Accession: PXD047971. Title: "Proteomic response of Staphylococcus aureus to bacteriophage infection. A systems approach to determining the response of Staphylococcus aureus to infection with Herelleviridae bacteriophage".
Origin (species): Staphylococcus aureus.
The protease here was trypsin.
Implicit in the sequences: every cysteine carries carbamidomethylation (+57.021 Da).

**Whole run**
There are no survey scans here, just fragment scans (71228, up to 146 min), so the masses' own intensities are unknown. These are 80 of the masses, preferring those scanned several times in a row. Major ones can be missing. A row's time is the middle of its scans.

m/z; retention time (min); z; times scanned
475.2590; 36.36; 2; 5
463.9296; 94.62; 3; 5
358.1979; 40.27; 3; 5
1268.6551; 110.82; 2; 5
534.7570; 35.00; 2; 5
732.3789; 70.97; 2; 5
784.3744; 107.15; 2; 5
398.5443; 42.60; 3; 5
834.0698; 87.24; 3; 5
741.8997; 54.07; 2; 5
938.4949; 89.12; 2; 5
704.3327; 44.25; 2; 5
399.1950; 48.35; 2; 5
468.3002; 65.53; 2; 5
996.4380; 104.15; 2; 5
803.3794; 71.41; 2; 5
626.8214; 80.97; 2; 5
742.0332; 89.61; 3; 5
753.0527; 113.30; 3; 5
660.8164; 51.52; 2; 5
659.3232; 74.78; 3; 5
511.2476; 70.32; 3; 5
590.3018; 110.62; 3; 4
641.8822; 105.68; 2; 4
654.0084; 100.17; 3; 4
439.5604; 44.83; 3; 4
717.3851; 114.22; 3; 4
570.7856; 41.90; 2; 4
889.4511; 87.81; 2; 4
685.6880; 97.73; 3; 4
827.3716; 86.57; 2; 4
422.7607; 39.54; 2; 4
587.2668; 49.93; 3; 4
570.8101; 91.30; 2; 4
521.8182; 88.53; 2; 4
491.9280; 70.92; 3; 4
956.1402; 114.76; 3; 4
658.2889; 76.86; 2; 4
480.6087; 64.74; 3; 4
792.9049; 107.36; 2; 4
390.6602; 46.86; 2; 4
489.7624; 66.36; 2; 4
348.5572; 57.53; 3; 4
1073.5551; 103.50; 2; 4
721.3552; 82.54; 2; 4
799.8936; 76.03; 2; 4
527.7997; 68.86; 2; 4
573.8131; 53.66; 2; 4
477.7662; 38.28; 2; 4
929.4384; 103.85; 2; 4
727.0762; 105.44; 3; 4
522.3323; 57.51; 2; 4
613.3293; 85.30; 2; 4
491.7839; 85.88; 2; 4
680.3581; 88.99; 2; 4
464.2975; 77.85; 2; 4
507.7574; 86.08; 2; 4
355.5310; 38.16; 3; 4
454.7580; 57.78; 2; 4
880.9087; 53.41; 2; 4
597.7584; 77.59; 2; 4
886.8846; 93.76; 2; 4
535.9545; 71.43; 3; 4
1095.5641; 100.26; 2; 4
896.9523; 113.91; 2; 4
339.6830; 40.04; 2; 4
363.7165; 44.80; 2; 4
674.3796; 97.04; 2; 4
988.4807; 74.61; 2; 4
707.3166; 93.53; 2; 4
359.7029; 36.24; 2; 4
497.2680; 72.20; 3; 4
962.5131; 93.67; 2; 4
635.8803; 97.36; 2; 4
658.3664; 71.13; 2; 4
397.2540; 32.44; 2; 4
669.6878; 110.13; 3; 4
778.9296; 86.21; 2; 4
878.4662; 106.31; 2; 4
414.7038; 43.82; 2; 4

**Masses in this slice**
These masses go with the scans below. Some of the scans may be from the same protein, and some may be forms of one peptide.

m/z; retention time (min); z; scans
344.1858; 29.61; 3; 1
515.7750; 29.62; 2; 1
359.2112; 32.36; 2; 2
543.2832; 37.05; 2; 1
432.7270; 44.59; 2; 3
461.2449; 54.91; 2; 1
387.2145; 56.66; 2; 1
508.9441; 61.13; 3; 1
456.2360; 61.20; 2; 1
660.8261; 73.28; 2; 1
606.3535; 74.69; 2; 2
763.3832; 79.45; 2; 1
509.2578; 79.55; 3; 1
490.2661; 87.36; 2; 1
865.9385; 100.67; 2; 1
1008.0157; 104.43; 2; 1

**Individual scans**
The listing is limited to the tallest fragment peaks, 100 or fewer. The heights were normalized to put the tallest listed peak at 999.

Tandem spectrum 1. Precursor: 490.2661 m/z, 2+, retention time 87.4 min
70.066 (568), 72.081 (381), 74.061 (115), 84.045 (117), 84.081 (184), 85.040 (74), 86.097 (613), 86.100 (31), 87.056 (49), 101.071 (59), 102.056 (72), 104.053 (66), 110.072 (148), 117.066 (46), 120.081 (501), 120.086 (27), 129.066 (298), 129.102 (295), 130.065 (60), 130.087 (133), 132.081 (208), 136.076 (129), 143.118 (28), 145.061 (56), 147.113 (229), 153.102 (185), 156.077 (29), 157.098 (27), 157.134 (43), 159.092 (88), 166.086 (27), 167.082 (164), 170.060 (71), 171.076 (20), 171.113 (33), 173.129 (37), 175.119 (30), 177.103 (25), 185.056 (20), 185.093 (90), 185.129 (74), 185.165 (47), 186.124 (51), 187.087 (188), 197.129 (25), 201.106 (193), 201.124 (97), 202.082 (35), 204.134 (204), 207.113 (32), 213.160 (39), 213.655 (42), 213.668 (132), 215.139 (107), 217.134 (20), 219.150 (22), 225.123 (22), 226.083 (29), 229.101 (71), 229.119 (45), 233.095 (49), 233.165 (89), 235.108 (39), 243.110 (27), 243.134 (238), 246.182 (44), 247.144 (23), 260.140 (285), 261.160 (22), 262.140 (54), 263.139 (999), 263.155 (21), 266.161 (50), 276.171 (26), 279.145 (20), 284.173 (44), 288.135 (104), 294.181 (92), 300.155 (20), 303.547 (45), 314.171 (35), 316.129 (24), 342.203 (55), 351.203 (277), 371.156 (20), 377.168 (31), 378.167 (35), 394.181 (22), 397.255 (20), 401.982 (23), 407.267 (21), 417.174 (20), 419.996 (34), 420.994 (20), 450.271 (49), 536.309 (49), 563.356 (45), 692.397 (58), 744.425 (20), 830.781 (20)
Top hit: TWELVFGK
Certainty: confident, 99%
Also possible: n/a
Ions assigned: 72.081 -> Imm-V; 74.061 -> a1; 84.045 -> Imm-E-18; 84.081 -> Imm-K-17; 86.097 -> Imm-L/I; 102.056 -> Imm-E; 120.081 -> Imm-F; 129.102 -> y1-18; 130.087 -> y1-17; 147.113 -> y1; 159.092 -> Imm-W; 186.124 -> y2-18; 204.134 -> y2; 260.140 -> a2; 288.135 -> b2; 342.203 -> int ELV; 351.203 -> y3; 417.174 -> b3; 450.271 -> y4; 563.356 -> y5; 692.397 -> y6

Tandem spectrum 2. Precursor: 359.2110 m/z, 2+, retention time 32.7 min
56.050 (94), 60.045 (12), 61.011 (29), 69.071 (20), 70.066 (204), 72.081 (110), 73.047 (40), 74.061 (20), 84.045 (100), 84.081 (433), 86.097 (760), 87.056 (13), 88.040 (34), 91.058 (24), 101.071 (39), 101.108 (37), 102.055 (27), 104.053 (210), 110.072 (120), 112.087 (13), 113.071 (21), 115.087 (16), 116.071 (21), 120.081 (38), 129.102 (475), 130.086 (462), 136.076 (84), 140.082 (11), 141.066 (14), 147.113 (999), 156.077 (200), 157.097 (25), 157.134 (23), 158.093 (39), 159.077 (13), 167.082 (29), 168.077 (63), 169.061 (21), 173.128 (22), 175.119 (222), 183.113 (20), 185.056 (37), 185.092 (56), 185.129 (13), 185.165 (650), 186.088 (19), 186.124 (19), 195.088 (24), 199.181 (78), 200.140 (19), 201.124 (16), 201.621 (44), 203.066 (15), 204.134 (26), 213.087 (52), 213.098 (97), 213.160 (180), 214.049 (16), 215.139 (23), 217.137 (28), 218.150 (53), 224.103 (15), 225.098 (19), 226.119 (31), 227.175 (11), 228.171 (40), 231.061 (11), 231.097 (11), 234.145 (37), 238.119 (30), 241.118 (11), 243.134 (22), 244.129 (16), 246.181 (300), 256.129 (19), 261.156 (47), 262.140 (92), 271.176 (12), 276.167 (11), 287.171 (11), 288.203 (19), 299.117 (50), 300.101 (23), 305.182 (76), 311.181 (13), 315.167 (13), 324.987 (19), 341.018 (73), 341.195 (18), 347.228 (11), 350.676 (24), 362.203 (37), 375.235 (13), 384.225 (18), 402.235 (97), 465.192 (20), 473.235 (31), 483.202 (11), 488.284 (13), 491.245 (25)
Top hit: IIEGASK
Certainty: fairly confident, 95%
Also possible: n/a
Ions assigned: 60.045 -> Imm-S; 84.045 -> Imm-E-18; 84.081 -> Imm-K-17; 86.097 -> Imm-L/I; 101.108 -> Imm-K; 102.055 -> Imm-E; 129.102 -> y1-18; 130.086 -> y1-17; 147.113 -> y1; 199.181 -> a2; 227.175 -> b2; 234.145 -> y2; 287.171 -> y3-18; 305.182 -> y3; 362.203 -> y4; 473.235 -> y5-18; 491.245 -> y5

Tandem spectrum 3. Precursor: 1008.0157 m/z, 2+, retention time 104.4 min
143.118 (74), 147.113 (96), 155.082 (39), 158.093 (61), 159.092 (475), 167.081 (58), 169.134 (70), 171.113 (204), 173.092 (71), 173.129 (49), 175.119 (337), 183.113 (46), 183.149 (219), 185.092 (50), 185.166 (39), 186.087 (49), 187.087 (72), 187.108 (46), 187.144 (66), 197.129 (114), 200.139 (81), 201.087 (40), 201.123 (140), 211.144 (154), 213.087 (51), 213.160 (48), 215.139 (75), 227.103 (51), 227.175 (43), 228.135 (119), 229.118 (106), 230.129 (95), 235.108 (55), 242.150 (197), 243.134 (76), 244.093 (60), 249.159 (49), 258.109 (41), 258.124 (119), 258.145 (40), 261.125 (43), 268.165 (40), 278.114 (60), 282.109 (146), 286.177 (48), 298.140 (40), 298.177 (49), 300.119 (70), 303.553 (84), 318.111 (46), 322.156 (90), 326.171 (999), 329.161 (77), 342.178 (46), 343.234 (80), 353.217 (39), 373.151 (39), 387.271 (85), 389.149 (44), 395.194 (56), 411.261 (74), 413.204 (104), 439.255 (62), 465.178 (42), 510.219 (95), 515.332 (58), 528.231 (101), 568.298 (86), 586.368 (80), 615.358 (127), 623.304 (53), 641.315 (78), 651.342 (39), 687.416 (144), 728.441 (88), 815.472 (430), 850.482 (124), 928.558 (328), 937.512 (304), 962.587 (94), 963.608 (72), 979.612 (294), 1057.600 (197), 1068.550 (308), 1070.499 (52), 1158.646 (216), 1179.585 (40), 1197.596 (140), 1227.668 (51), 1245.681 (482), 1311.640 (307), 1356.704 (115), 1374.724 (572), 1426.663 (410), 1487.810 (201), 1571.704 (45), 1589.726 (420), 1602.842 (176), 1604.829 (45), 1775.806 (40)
Top hit: DSPLDIESTEISINNLVR
Certainty: confident, 99%
Also possible: n/a
Ions assigned: 158.093 -> y1-17; 175.119 -> y1; 282.109 -> b3-18; 298.177 -> int SPL; 300.119 -> b3; 326.171 -> int PLD; 342.178 -> int INN; 387.271 -> y3; 395.194 -> b4-18; 413.204 -> b4; 439.255 -> int PLDI; 510.219 -> b5-18; 528.231 -> b5; 568.298 -> int PLDIE; 615.358 -> y5; 623.304 -> b6-18; 641.315 -> b6; 728.441 -> y6; 815.472 -> y7; 928.558 -> y8; 1057.600 -> y9; 1158.646 -> y10; 1227.668 -> y11-18; 1245.681 -> y11; 1356.704 -> y12-18; 1374.724 -> y12; 1487.810 -> y13; 1602.842 -> y14
Looks chimeric with: VAAWYDNEMSYTAQLVR/2 at m/z 1008.98, with 171.113 -> b2; 242.150 -> b3; 515.332 -> y4; 586.368 -> y5; 687.416 -> y6; 850.482 -> y7; 937.512 -> y8; 1068.550 -> y9; 1197.596 -> y10; 1311.640 -> y11; 1426.663 -> y12; 1589.726 -> y13; 1775.806 -> y14

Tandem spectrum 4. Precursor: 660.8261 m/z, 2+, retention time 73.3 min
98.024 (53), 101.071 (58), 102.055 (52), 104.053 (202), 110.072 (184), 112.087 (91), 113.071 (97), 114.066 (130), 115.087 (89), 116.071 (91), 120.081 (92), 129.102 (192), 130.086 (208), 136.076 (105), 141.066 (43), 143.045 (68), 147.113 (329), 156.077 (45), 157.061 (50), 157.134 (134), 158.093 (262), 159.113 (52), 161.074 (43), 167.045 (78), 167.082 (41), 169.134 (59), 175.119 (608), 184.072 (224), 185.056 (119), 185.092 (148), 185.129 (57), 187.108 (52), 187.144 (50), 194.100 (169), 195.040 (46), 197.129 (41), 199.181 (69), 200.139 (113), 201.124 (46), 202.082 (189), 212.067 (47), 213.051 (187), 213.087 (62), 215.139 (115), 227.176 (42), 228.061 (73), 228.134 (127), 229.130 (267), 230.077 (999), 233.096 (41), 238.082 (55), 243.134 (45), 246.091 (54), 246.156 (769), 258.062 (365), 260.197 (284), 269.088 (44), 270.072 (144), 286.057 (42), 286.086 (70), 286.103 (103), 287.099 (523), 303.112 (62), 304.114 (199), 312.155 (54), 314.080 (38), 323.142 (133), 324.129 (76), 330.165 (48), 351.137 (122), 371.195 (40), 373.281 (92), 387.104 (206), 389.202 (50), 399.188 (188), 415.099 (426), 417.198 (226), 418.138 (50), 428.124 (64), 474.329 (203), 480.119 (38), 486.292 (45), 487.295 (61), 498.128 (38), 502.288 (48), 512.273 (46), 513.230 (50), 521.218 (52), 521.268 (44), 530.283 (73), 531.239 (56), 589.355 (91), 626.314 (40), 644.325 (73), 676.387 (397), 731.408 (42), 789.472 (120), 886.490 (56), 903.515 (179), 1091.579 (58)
Top hit: NDGMNISDTLIK
Certainty: confident, 99%
Also possible: n/a
Ions assigned: 104.053 -> Imm-M; 129.102 -> y1-18; 130.086 -> y1-17; 147.113 -> y1; 202.082 -> a2; 212.067 -> b2-18; 213.051 -> b2-17; 230.077 -> b2; 260.197 -> y2; 269.088 -> b3-18; 270.072 -> b3-17; 286.103 -> int SDT-18; 287.099 -> b3; 303.112 -> int GMN; 304.114 -> int SDT; 312.155 -> int DTL-18; 330.165 -> int DTL; 373.281 -> y3; 417.198 -> int ISDT; 418.138 -> b4; 474.329 -> y4; 589.355 -> y5; 676.387 -> y6; 789.472 -> y7; 886.490 -> y8-17; 903.515 -> y8; 1091.579 -> y10

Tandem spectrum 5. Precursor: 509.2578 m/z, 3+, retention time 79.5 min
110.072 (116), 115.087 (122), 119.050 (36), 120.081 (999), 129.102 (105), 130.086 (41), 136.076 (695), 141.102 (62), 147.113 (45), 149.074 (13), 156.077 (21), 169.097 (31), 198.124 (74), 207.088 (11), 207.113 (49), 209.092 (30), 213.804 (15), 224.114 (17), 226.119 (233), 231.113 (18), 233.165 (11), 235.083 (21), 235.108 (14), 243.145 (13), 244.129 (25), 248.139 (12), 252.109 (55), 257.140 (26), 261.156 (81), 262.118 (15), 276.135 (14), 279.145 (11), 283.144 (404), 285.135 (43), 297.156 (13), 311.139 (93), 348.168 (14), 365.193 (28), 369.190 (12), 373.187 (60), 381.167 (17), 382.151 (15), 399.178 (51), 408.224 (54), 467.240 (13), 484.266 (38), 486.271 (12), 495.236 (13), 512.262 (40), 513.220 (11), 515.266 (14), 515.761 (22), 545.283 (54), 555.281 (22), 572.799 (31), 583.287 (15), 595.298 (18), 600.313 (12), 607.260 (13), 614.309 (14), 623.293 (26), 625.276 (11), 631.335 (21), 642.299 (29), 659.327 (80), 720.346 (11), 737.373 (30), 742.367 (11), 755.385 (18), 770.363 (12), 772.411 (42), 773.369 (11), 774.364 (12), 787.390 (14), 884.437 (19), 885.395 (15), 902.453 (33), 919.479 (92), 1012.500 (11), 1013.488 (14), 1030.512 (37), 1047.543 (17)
Top hit: FYAPQFLNHFNK
Certainty: confident, 99%
Also possible: n/a
Ions assigned: 110.072 -> Imm-H; 120.081 -> Imm-F; 129.102 -> y1-18; 130.086 -> y1-17; 136.076 -> Imm-Y; 141.102 -> int AP-28; 147.113 -> y1; 169.097 -> int AP; 198.124 -> int PQ-28; 207.113 -> int YA-28; 224.114 -> int NH-28; 226.119 -> int PQ; 235.108 -> int YA; 243.145 -> y2-18; 244.129 -> y2-17; 248.139 -> int QF-28; 252.109 -> int NH; 257.140 -> int HF-28; 261.156 -> y2; 262.118 -> int FN; 276.135 -> int QF; 283.144 -> a2; 285.135 -> int HF; 297.156 -> int APQ; 311.139 -> b2; 365.193 -> int LNH; 373.187 -> int PQF; 399.178 -> int NHF; 408.224 -> y3; 486.271 -> int PQFL; 512.262 -> int FLNH; 513.220 -> int NHFN; 515.761 -> y8-17^2; 545.283 -> y4; 572.799 -> y9^2; 600.313 -> int PQFLN; 642.299 -> y5-17; 659.327 -> y5; 737.373 -> int PQFLNH; 755.385 -> y6-17; 772.411 -> y6; 902.453 -> y7-17; 919.479 -> y7; 1030.512 -> y8-17; 1047.543 -> y8

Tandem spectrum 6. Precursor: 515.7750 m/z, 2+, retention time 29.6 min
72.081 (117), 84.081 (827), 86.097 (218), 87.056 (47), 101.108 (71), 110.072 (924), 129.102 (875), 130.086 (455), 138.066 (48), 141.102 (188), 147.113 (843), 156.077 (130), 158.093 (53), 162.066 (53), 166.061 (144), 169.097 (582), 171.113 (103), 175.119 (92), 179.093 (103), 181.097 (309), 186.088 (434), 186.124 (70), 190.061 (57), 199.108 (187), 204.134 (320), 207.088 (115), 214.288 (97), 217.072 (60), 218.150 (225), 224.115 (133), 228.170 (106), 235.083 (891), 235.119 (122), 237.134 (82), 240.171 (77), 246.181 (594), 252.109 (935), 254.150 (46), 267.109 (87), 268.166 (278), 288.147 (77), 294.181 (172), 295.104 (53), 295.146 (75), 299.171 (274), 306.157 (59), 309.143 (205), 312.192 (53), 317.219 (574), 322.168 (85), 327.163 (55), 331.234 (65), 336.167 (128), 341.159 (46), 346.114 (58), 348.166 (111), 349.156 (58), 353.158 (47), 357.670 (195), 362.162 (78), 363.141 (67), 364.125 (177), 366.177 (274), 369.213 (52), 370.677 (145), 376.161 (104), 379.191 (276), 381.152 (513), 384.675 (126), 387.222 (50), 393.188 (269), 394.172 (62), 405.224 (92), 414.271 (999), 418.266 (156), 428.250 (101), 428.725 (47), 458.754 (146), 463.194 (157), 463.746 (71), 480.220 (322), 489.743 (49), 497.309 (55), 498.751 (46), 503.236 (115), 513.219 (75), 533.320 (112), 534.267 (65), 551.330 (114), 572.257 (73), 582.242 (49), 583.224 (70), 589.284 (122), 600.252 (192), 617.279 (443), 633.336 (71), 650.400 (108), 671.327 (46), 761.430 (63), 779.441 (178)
Top hit: NHEVHPAVK
Certainty: confident, 99%
Also possible: n/a
Ions assigned: 72.081 -> Imm-V; 84.081 -> Imm-K-17; 87.056 -> a1; 101.108 -> Imm-K; 110.072 -> Imm-H; 129.102 -> y1-18; 130.086 -> y1-17; 141.102 -> int PA-28; 147.113 -> y1; 169.097 -> int PA; 171.113 -> int AV; 224.115 -> a2; 228.170 -> y2-18; 235.083 -> b2-17; 235.119 -> int HP; 237.134 -> int VH; 246.181 -> y2; 252.109 -> b2; 267.109 -> int HE; 268.166 -> int PAV; 306.157 -> int HPA; 309.143 -> b5^2; 317.219 -> y3; 348.166 -> int HEV-18; 349.156 -> b6-17^2; 353.158 -> a3; 357.670 -> b6^2; 363.141 -> b3-18; 364.125 -> b3-17; 366.177 -> int HEV; 381.152 -> b3; 384.675 -> b7-17^2; 393.188 -> b7^2; 405.224 -> int VHPA; 414.271 -> y4; 458.754 -> y8^2; 463.194 -> b4-17; 480.220 -> b4; 503.236 -> int HEVH; 551.330 -> y5; 589.284 -> a5; 600.252 -> b5-17; 617.279 -> b5; 650.400 -> y6; 761.430 -> y7-18; 779.441 -> y7

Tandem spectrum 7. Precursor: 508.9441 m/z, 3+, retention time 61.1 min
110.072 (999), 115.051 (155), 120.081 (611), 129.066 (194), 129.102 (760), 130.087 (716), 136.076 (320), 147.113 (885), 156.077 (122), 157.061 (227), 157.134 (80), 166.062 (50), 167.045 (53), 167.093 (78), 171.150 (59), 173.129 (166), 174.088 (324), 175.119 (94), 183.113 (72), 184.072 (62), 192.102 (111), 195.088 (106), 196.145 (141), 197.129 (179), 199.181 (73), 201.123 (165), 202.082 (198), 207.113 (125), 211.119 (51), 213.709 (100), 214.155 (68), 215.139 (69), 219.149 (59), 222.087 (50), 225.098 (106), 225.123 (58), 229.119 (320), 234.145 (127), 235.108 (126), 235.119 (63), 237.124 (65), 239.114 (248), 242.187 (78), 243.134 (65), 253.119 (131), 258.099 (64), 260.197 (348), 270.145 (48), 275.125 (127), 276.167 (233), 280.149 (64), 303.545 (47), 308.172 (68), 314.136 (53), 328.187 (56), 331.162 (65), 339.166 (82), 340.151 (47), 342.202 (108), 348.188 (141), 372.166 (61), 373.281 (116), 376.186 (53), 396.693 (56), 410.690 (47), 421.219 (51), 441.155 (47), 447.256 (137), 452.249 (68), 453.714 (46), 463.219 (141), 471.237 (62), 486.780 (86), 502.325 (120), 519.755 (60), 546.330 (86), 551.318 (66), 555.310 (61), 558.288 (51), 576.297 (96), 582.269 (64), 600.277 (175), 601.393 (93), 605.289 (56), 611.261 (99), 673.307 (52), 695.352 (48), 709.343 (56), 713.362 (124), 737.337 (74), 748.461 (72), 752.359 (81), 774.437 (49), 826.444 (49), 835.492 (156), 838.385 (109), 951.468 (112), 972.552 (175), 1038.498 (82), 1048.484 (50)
Top hit: NSLTHHSFVEIIK
Certainty: confident, 99%
Also possible: n/a
Ions assigned: 110.072 -> Imm-H; 120.081 -> Imm-F; 129.102 -> y1-18; 130.087 -> y1-17; 147.113 -> y1; 174.088 -> a2; 184.072 -> b2-18; 202.082 -> b2; 242.187 -> y2-18; 260.197 -> y2; 342.202 -> int VEI; 372.166 -> int HSF; 373.281 -> y3; 376.186 -> int FVE; 453.714 -> b8-18^2; 463.219 -> int SFVE; 471.237 -> int HSFV; 486.780 -> y8^2; 502.325 -> y4; 555.310 -> y9^2; 601.393 -> y5; 673.307 -> b6-17; 748.461 -> y6; 835.492 -> y7; 972.552 -> y8

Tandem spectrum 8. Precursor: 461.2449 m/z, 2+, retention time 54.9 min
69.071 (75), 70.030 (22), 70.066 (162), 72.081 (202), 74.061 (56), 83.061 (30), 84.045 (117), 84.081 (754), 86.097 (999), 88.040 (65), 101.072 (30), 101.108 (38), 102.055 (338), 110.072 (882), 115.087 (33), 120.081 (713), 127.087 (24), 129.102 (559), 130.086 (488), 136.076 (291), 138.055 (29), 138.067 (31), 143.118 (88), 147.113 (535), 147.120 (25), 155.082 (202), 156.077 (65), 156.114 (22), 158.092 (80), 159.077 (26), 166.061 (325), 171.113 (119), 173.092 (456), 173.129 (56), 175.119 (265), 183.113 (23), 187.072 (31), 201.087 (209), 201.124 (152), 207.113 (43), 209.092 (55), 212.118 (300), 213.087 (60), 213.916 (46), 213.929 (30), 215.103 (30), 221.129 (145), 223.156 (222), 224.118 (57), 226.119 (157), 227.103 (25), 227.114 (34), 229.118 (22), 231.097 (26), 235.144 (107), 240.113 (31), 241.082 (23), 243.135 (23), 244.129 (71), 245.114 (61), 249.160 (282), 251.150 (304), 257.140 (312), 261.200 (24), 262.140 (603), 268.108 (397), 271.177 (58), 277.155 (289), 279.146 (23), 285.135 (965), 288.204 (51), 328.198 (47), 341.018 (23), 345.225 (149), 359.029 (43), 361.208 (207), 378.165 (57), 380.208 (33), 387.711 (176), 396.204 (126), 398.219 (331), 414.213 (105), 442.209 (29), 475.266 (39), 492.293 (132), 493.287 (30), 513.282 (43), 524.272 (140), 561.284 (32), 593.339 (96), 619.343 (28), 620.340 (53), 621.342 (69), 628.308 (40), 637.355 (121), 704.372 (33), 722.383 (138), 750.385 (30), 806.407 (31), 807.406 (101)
Top hit: FHLYVDK
Certainty: confident, 99%
Also possible: n/a
Ions assigned: 72.081 -> Imm-V; 84.081 -> Imm-K-17; 86.097 -> Imm-L/I; 88.040 -> Imm-D; 101.108 -> Imm-K; 110.072 -> Imm-H; 120.081 -> Imm-F; 129.102 -> y1-18; 130.086 -> y1-17; 136.076 -> Imm-Y; 147.113 -> y1; 215.103 -> int VD; 223.156 -> int HL-28; 244.129 -> y2-18; 245.114 -> y2-17; 249.160 -> int LY-28; 251.150 -> int HL; 257.140 -> a2; 262.140 -> y2; 277.155 -> int LY; 285.135 -> b2; 361.208 -> y3; 378.165 -> int YVD; 380.208 -> b3-18; 387.711 -> y6^2; 398.219 -> b3; 414.213 -> int HLY; 513.282 -> int HLYV; 524.272 -> y4; 561.284 -> b4; 619.343 -> y5-18; 637.355 -> y5
Looks chimeric with: AEETFGIR/2 at m/z 461.73, with 175.119 -> y1; 201.087 -> b2; 288.204 -> y2; 345.225 -> y3; 492.293 -> y4; 593.339 -> y5; 722.383 -> y6

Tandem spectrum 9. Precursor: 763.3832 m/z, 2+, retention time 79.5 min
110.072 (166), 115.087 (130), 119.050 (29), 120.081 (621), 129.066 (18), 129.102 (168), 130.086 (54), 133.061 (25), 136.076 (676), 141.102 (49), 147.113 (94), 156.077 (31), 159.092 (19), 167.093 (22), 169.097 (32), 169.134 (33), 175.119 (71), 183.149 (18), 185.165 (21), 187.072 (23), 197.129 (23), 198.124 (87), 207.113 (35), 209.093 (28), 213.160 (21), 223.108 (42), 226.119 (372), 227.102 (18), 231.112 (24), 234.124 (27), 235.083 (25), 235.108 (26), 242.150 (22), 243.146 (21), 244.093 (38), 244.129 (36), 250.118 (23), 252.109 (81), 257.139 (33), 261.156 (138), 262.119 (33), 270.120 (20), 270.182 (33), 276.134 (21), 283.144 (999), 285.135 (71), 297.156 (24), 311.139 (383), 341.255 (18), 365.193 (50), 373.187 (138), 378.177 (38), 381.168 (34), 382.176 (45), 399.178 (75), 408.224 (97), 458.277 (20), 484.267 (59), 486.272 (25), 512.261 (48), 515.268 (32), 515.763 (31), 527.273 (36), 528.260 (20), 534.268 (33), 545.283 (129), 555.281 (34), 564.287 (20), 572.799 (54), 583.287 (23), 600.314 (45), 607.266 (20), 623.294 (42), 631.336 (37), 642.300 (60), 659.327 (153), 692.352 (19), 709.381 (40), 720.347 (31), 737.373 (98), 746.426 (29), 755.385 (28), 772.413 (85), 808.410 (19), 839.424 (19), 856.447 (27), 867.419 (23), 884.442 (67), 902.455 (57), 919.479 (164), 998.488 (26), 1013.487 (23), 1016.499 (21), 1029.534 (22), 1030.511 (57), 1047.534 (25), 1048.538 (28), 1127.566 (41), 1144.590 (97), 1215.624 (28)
The same neutral mass as scan 5, at another charge and at about the same time. The peaks in common include scan 5's y2, y3, y4, y5, y6, y7, y8 and y9^2.
Top hit: FYAPQFLNHFNK
Certainty: confident, 99%
Also possible: n/a
Ions assigned: 110.072 -> Imm-H; 120.081 -> Imm-F; 129.102 -> y1-18; 130.086 -> y1-17; 136.076 -> Imm-Y; 141.102 -> int AP-28; 147.113 -> y1; 169.097 -> int AP; 198.124 -> int PQ-28; 207.113 -> int YA-28; 226.119 -> int PQ; 234.124 -> int FN-28; 235.108 -> int YA; 243.146 -> y2-18; 244.129 -> y2-17; 252.109 -> int NH; 257.139 -> int HF-28; 261.156 -> y2; 262.119 -> int FN; 276.134 -> int QF; 283.144 -> a2; 285.135 -> int HF; 297.156 -> int APQ; 311.139 -> b2; 365.193 -> int LNH; 373.187 -> int PQF; 382.176 -> b3; 399.178 -> int NHF; 408.224 -> y3; 486.272 -> int PQFL; 512.261 -> int FLNH; 515.763 -> y8-17^2; 527.273 -> y4-18; 528.260 -> y4-17; 545.283 -> y4; 564.287 -> y9-17^2; 572.799 -> y9^2; 600.314 -> int PQFLN; 642.300 -> y5-17; 659.327 -> y5; 737.373 -> int PQFLNH; 755.385 -> y6-17; 772.413 -> y6; 902.455 -> y7-17; 919.479 -> y7; 1030.511 -> y8-17; 1047.534 -> y8; 1048.538 -> y8 iso1; 1127.566 -> y9-17; 1144.590 -> y9; 1215.624 -> y10

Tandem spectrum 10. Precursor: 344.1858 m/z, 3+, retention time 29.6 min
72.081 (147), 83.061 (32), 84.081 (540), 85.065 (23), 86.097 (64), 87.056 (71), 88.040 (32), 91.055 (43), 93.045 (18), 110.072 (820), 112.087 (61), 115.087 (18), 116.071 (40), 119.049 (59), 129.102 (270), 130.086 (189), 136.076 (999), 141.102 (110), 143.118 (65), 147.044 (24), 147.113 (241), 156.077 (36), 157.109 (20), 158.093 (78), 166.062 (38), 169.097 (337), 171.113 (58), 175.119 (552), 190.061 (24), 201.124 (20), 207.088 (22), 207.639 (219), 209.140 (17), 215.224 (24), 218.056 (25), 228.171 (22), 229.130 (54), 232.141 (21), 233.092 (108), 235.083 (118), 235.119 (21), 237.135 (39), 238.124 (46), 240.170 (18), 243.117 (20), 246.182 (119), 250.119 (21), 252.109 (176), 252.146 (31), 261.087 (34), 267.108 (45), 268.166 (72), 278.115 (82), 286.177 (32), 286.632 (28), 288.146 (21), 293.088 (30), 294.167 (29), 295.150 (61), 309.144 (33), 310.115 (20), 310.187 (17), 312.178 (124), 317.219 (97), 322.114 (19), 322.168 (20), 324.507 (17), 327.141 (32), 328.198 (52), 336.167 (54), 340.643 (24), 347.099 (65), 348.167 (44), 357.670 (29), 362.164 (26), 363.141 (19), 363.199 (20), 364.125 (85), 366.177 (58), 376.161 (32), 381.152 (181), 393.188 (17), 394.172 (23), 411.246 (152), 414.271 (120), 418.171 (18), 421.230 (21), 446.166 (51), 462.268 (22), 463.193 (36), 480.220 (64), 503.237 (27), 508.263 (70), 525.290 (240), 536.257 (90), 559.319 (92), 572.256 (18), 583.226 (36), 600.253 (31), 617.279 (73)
Same neutral mass as scan 6, at another charge and at about the same time. The peaks in common include that scan's b5, b5^2, b6^2, b7^2, y1, y2, y3 and y4.
Top hit: NHEVHPAVK
Certainty: confident, 99%
Also possible: n/a
Ions assigned: 72.081 -> Imm-V; 84.081 -> Imm-K-17; 87.056 -> a1; 110.072 -> Imm-H; 129.102 -> y1-18; 130.086 -> y1-17; 147.113 -> y1; 207.639 -> y4^2; 228.171 -> y2-18; 235.083 -> b2-17; 246.182 -> y2; 252.109 -> b2; 268.166 -> int PAV; 309.144 -> b5^2; 317.219 -> y3; 348.167 -> int HEV-18; 357.670 -> b6^2; 363.141 -> b3-18; 364.125 -> b3-17; 366.177 -> int HEV; 381.152 -> b3; 393.188 -> b7^2; 414.271 -> y4; 463.193 -> b4-17; 480.220 -> b4; 503.237 -> int HEVH; 600.253 -> b5-17; 617.279 -> b5

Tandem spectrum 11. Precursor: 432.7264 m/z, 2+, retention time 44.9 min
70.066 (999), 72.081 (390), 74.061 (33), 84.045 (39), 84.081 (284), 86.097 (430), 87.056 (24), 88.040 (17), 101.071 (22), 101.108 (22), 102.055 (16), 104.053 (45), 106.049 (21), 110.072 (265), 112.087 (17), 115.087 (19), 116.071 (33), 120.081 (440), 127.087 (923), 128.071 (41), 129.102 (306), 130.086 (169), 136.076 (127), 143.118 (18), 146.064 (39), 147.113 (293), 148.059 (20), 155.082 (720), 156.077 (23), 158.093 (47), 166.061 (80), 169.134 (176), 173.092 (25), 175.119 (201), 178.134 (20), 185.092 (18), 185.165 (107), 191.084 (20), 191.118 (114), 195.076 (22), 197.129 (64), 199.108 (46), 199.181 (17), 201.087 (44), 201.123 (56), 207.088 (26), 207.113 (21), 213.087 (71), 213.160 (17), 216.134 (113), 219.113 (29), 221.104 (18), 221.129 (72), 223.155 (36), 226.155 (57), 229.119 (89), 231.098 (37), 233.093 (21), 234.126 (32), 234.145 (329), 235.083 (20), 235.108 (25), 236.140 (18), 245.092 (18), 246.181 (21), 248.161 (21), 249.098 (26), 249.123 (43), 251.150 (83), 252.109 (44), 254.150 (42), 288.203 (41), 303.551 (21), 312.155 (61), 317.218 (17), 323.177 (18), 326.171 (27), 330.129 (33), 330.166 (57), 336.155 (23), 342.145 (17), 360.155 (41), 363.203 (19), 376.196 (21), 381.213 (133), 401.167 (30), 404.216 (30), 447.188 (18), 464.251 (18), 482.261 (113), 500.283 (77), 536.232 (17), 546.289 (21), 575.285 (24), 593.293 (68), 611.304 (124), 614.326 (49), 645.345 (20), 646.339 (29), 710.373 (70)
Top hit: GPVETFSK
Certainty: confident, 99%
Also possible: n/a
Ions assigned: 70.066 -> Imm-P; 72.081 -> Imm-V; 74.061 -> Imm-T; 84.045 -> Imm-E-18; 84.081 -> Imm-K-17; 101.108 -> Imm-K; 102.055 -> Imm-E; 120.081 -> Imm-F; 127.087 -> a2; 129.102 -> y1-18; 130.086 -> y1-17; 147.113 -> y1; 155.082 -> b2; 169.134 -> int PV-28; 197.129 -> int PV; 201.123 -> int VE-28; 207.113 -> int FS-28; 213.087 -> int ET-18; 216.134 -> y2-18; 221.129 -> int TF-28; 226.155 -> a3; 229.119 -> int VE; 231.098 -> int ET; 234.145 -> y2; 235.108 -> int FS; 236.140 -> b3-18; 249.123 -> int TF; 254.150 -> b3; 312.155 -> int VET-18; 326.171 -> int PVE; 330.166 -> int VET; 336.155 -> int TFS; 363.203 -> y3-18; 381.213 -> y3; 404.216 -> y7^2; 464.251 -> y4-18; 482.261 -> y4; 593.293 -> y5-18; 611.304 -> y5; 710.373 -> y6

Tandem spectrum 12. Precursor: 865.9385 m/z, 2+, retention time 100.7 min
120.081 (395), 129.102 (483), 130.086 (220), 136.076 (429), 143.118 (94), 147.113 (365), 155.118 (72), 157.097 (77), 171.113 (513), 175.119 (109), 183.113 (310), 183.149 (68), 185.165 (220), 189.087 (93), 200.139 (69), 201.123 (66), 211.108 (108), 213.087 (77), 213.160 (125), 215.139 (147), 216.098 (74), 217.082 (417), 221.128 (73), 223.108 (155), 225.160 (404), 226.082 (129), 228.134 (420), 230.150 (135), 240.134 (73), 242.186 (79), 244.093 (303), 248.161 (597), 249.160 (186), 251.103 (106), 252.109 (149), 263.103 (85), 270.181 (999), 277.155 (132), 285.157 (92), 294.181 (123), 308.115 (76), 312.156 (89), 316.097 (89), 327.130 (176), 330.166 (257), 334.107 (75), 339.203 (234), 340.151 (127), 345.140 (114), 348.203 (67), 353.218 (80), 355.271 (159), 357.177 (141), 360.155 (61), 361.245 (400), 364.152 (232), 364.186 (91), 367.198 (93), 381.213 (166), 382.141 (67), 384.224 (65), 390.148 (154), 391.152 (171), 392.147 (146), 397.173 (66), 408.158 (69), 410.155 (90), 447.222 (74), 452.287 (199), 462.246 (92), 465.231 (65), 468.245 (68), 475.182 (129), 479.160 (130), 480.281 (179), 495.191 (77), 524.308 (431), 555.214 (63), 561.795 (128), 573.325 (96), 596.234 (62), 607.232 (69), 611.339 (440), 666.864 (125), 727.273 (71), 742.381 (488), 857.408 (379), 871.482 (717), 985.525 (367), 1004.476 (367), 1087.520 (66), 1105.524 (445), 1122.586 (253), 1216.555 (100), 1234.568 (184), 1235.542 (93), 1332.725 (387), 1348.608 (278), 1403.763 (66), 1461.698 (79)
Top hit: LGVLNETFDMSYLTK
Certainty: confident, 99%
Also possible: n/a
Ions assigned: 120.081 -> Imm-F; 129.102 -> y1-18; 130.086 -> y1-17; 136.076 -> Imm-Y; 143.118 -> a2; 147.113 -> y1; 157.097 -> int GV; 171.113 -> b2; 185.165 -> int VL-28; 200.139 -> int LN-28; 213.160 -> int VL; 215.139 -> int LT; 216.098 -> int NE-28; 223.108 -> int SY-28; 226.082 -> int NE-18; 228.134 -> int LN; 230.150 -> y2-18; 242.186 -> a3; 244.093 -> int NE; 248.161 -> y2; 249.160 -> int YL-28; 251.103 -> int SY; 263.103 -> int FD; 270.181 -> b3; 277.155 -> int YL; 316.097 -> int DMS-18; 327.130 -> int NET-18; 334.107 -> int DMS; 345.140 -> int NET; 357.177 -> int LNE; 361.245 -> y3; 364.152 -> int TFD; 364.186 -> int SYL; 382.141 -> int MSY; 384.224 -> int GVLN; 465.231 -> int SYLT; 480.281 -> b5-17; 495.191 -> int TFDM; 524.308 -> y4; 611.339 -> y5; 742.381 -> y6; 857.408 -> y7; 1004.476 -> y8; 1087.520 -> y9-18; 1105.524 -> y9; 1216.555 -> y10-18; 1234.568 -> y10; 1348.608 -> y11; 1461.698 -> y12

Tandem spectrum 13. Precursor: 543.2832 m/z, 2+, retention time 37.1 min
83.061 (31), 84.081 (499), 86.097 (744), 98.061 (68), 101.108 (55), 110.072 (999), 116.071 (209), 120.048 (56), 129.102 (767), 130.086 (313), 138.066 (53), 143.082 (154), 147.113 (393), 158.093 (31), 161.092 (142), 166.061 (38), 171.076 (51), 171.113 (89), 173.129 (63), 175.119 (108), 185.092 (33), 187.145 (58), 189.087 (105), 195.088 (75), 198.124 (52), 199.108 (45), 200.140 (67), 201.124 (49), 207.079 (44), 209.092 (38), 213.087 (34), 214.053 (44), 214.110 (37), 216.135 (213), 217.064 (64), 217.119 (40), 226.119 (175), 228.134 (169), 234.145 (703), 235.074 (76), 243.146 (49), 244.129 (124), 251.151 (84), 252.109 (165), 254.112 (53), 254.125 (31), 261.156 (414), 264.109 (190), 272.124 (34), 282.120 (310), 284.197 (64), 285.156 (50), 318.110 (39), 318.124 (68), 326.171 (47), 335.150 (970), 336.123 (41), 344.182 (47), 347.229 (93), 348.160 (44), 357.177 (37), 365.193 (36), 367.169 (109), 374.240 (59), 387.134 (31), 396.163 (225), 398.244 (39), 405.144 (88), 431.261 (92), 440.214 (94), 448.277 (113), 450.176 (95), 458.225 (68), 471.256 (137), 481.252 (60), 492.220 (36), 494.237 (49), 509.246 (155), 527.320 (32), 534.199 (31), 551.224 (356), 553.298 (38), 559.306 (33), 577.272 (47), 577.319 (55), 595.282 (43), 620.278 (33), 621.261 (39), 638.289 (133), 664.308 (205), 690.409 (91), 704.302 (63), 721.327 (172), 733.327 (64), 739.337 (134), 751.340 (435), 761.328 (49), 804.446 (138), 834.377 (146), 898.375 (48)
Top hit: SGHNLETISK
Certainty: confident, 99%
Also possible: n/a
Ions assigned: 84.081 -> Imm-K-17; 86.097 -> Imm-L/I; 101.108 -> Imm-K; 110.072 -> Imm-H; 129.102 -> y1-18; 130.086 -> y1-17; 147.113 -> y1; 216.135 -> y2-18; 217.119 -> y2-17; 234.145 -> y2; 254.125 -> a3; 264.109 -> b3-18; 282.120 -> b3; 326.171 -> int LET-18; 344.182 -> int LET; 347.229 -> y3; 357.177 -> int NLE; 365.193 -> int HNL; 396.163 -> b4; 448.277 -> y4; 458.225 -> int NLET; 471.256 -> y8^2; 481.252 -> a5; 492.220 -> b5-17; 494.237 -> int HNLE; 509.246 -> b5; 559.306 -> y5-18; 577.319 -> y5; 620.278 -> b6-18; 621.261 -> b6-17; 638.289 -> b6; 690.409 -> y6; 721.327 -> b7-18; 739.337 -> b7; 804.446 -> y7

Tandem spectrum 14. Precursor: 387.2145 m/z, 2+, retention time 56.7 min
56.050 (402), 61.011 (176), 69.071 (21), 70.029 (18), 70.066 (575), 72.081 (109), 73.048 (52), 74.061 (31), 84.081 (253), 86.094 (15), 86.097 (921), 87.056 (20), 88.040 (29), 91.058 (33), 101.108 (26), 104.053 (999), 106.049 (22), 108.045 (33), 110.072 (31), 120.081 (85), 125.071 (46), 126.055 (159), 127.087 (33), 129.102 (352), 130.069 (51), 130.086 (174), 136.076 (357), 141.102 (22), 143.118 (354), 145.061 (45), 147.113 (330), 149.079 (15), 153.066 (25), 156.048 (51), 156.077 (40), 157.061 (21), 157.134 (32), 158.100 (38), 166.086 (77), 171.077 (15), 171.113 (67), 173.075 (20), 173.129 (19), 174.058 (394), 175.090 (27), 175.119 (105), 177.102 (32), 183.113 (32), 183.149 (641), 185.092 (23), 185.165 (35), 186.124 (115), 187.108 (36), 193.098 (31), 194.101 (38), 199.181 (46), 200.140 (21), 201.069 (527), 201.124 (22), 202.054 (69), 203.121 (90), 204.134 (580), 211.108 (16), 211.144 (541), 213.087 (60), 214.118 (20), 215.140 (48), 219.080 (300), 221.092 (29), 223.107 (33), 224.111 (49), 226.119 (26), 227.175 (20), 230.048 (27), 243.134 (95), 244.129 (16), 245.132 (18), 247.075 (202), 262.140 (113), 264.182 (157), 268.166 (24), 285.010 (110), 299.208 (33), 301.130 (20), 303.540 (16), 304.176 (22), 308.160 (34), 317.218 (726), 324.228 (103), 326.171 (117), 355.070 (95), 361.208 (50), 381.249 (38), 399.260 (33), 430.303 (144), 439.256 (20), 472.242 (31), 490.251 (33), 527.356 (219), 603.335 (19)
Top hit: MDPILGK
Certainty: confident, 98%
Also possible: n/a
Ions assigned: 70.066 -> Imm-P; 84.081 -> Imm-K-17; 86.097 -> Imm-L/I; 88.040 -> Imm-D; 101.108 -> Imm-K; 104.053 -> Imm-M; 129.102 -> y1-18; 130.086 -> y1-17; 143.118 -> int LG-28; 147.113 -> y1; 171.113 -> int LG; 183.149 -> int PI-28; 185.092 -> int DP-28; 186.124 -> y2-18; 187.108 -> y2-17; 199.181 -> int IL-28; 204.134 -> y2; 211.144 -> int PI; 213.087 -> int DP; 219.080 -> a2; 227.175 -> int IL; 247.075 -> b2; 264.182 -> y5^2; 299.208 -> y3-18; 317.218 -> y3; 324.228 -> int PIL; 326.171 -> int DPI; 381.249 -> int PILG; 430.303 -> y4; 439.256 -> int DPIL; 527.356 -> y5

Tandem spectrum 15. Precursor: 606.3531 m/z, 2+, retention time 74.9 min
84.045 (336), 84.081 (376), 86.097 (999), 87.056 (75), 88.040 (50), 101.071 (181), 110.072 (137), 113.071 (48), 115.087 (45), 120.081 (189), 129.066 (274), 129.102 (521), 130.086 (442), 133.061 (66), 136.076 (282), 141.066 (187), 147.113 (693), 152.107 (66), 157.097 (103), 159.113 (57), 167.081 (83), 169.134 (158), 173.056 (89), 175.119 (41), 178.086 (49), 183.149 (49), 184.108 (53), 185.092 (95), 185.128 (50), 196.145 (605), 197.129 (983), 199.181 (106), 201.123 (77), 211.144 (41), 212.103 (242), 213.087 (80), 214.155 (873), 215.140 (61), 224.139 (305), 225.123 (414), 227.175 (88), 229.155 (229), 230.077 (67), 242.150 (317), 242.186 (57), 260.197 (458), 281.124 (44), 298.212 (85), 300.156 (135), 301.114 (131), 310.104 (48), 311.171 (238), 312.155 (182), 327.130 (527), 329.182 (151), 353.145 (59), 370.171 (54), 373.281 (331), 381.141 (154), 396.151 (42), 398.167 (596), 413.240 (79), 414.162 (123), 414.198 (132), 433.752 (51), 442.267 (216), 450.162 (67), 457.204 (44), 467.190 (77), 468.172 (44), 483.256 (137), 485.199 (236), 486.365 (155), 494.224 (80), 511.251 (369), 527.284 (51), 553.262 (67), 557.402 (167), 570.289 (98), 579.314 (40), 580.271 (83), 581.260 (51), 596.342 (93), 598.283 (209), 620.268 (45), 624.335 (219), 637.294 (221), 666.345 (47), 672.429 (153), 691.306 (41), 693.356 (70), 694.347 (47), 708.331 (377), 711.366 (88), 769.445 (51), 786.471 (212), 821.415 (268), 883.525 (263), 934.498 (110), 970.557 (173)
Top hit: QLSPNDAILLK
Certainty: confident, 99%
Also possible: n/a
Ions assigned: 84.045 -> Imm-Q-17; 84.081 -> Imm-K-17; 86.097 -> Imm-L/I; 87.056 -> Imm-N; 88.040 -> Imm-D; 101.071 -> a1; 129.102 -> y1-18; 130.086 -> y1-17; 147.113 -> y1; 157.097 -> int SP-28; 167.081 -> int SP-18; 184.108 -> int PN-28; 185.092 -> int SP; 185.128 -> int AI; 199.181 -> int IL-28; 201.123 -> int LS; 212.103 -> int PN; 214.155 -> a2; 224.139 -> b2-18; 225.123 -> b2-17; 227.175 -> int IL; 230.077 -> int ND; 242.150 -> b2; 242.186 -> y2-18; 260.197 -> y2; 298.212 -> int AIL; 300.156 -> int DAI; 301.114 -> int NDA; 311.171 -> b3-18; 312.155 -> b3-17; 327.130 -> int PND; 329.182 -> b3; 373.281 -> y3; 398.167 -> int PNDA; 413.240 -> int DAIL; 414.162 -> int SPND; 414.198 -> int NDAI; 433.752 -> y8-17^2; 442.267 -> y8^2; 486.365 -> y4; 511.251 -> int PNDAI; 557.402 -> y5; 624.335 -> int PNDAIL; 637.294 -> b6-18; 672.429 -> y6; 708.331 -> b7-18; 769.445 -> y7-17; 786.471 -> y7; 821.415 -> b8-18; 883.525 -> y8; 934.498 -> b9-18; 970.557 -> y9

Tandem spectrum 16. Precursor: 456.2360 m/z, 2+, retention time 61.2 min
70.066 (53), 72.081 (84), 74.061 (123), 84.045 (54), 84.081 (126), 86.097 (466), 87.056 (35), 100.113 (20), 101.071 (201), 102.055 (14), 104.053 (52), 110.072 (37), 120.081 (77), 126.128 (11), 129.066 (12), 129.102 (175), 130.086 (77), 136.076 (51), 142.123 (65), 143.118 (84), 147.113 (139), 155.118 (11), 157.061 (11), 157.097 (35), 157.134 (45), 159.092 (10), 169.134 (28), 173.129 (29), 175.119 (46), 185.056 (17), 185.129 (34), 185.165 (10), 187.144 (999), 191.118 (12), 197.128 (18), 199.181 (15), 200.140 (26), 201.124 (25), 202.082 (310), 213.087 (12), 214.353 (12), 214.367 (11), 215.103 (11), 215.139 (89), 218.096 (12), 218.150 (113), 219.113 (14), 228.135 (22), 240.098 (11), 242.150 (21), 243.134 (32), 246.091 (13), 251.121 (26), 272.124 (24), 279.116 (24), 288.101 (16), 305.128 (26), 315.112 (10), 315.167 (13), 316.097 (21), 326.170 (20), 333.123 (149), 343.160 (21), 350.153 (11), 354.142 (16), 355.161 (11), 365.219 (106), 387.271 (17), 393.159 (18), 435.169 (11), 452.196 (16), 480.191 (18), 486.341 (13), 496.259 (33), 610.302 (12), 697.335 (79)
Top hit: TLSNMFAK
Certainty: confident, 99%
Also possible: n/a
Ions assigned: 74.061 -> a1; 84.081 -> Imm-K-17; 86.097 -> Imm-L/I; 87.056 -> Imm-N; 104.053 -> Imm-M; 120.081 -> Imm-F; 129.102 -> y1-18; 130.086 -> y1-17; 147.113 -> y1; 187.144 -> a2; 191.118 -> int FA-28; 197.128 -> b2-18; 200.140 -> y2-18; 201.124 -> y2-17; 202.082 -> int SN; 215.139 -> b2; 218.096 -> int NM-28; 218.150 -> y2; 219.113 -> int FA; 246.091 -> int NM; 251.121 -> int MF-28; 279.116 -> int MF; 315.112 -> int SNM-18; 315.167 -> int LSN; 333.123 -> int SNM; 350.153 -> int MFA; 365.219 -> y3; 393.159 -> int NMF; 480.191 -> int SNMF; 496.259 -> y4; 610.302 -> y5; 697.335 -> y6

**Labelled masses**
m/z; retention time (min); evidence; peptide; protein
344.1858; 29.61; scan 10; NHEVHPAVK; DUF4393 domain-containing protein (A0A0U1MZJ5)
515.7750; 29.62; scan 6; NHEVHPAVK; DUF4393 domain-containing protein (A0A0U1MZJ5)
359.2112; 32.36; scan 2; IIEGASK; DUF4393 domain-containing protein (A0A0U1MZJ5)
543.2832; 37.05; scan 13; SGHNLETISK; DUF4393 domain-containing protein (A0A0U1MZJ5)
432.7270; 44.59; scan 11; GPVETFSK; DUF4393 domain-containing protein (A0A0U1MZJ5)
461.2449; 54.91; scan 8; FHLYVDK; DUF4393 domain-containing protein (A0A0U1MZJ5)
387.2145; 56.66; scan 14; MDPILGK; DUF4393 domain-containing protein (A0A0U1MZJ5)
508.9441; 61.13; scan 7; NSLTHHSFVEIIK; DUF4393 domain-containing protein (A0A0U1MZJ5)
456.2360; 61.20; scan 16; TLSNMFAK; DUF4393 domain-containing protein (A0A0U1MZJ5)
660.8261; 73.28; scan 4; NDGMNISDTLIK; DUF4393 domain-containing protein (A0A0U1MZJ5)
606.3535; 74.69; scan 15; QLSPNDAILLK; DUF4393 domain-containing protein (A0A0U1MZJ5)
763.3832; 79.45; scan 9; FYAPQFLNHFNK; DUF4393 domain-containing protein (A0A0U1MZJ5)
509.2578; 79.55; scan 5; FYAPQFLNHFNK; DUF4393 domain-containing protein (A0A0U1MZJ5)
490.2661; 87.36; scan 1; TWELVFGK; DUF4393 domain-containing protein (A0A0U1MZJ5)
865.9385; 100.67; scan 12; LGVLNETFDMSYLTK; DUF4393 domain-containing protein (A0A0U1MZJ5)
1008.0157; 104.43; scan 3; DSPLDIESTEISINNLVR; DUF4393 domain-containing protein (A0A0U1MZJ5)

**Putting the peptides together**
- Scans 1, 2, 3, 4, 5, 6, 7, 8, 9, 10, 11, 12, 13, 14, 15 and 16: 14 peptides of DUF4393 domain-containing protein (CNH36_01565, A0A0U1MZJ5). These scans cover residues 1-7, 12-41, 92-99, 110-133, 137-145, 154-198, 205-216 and 236-245 of its 285 residues.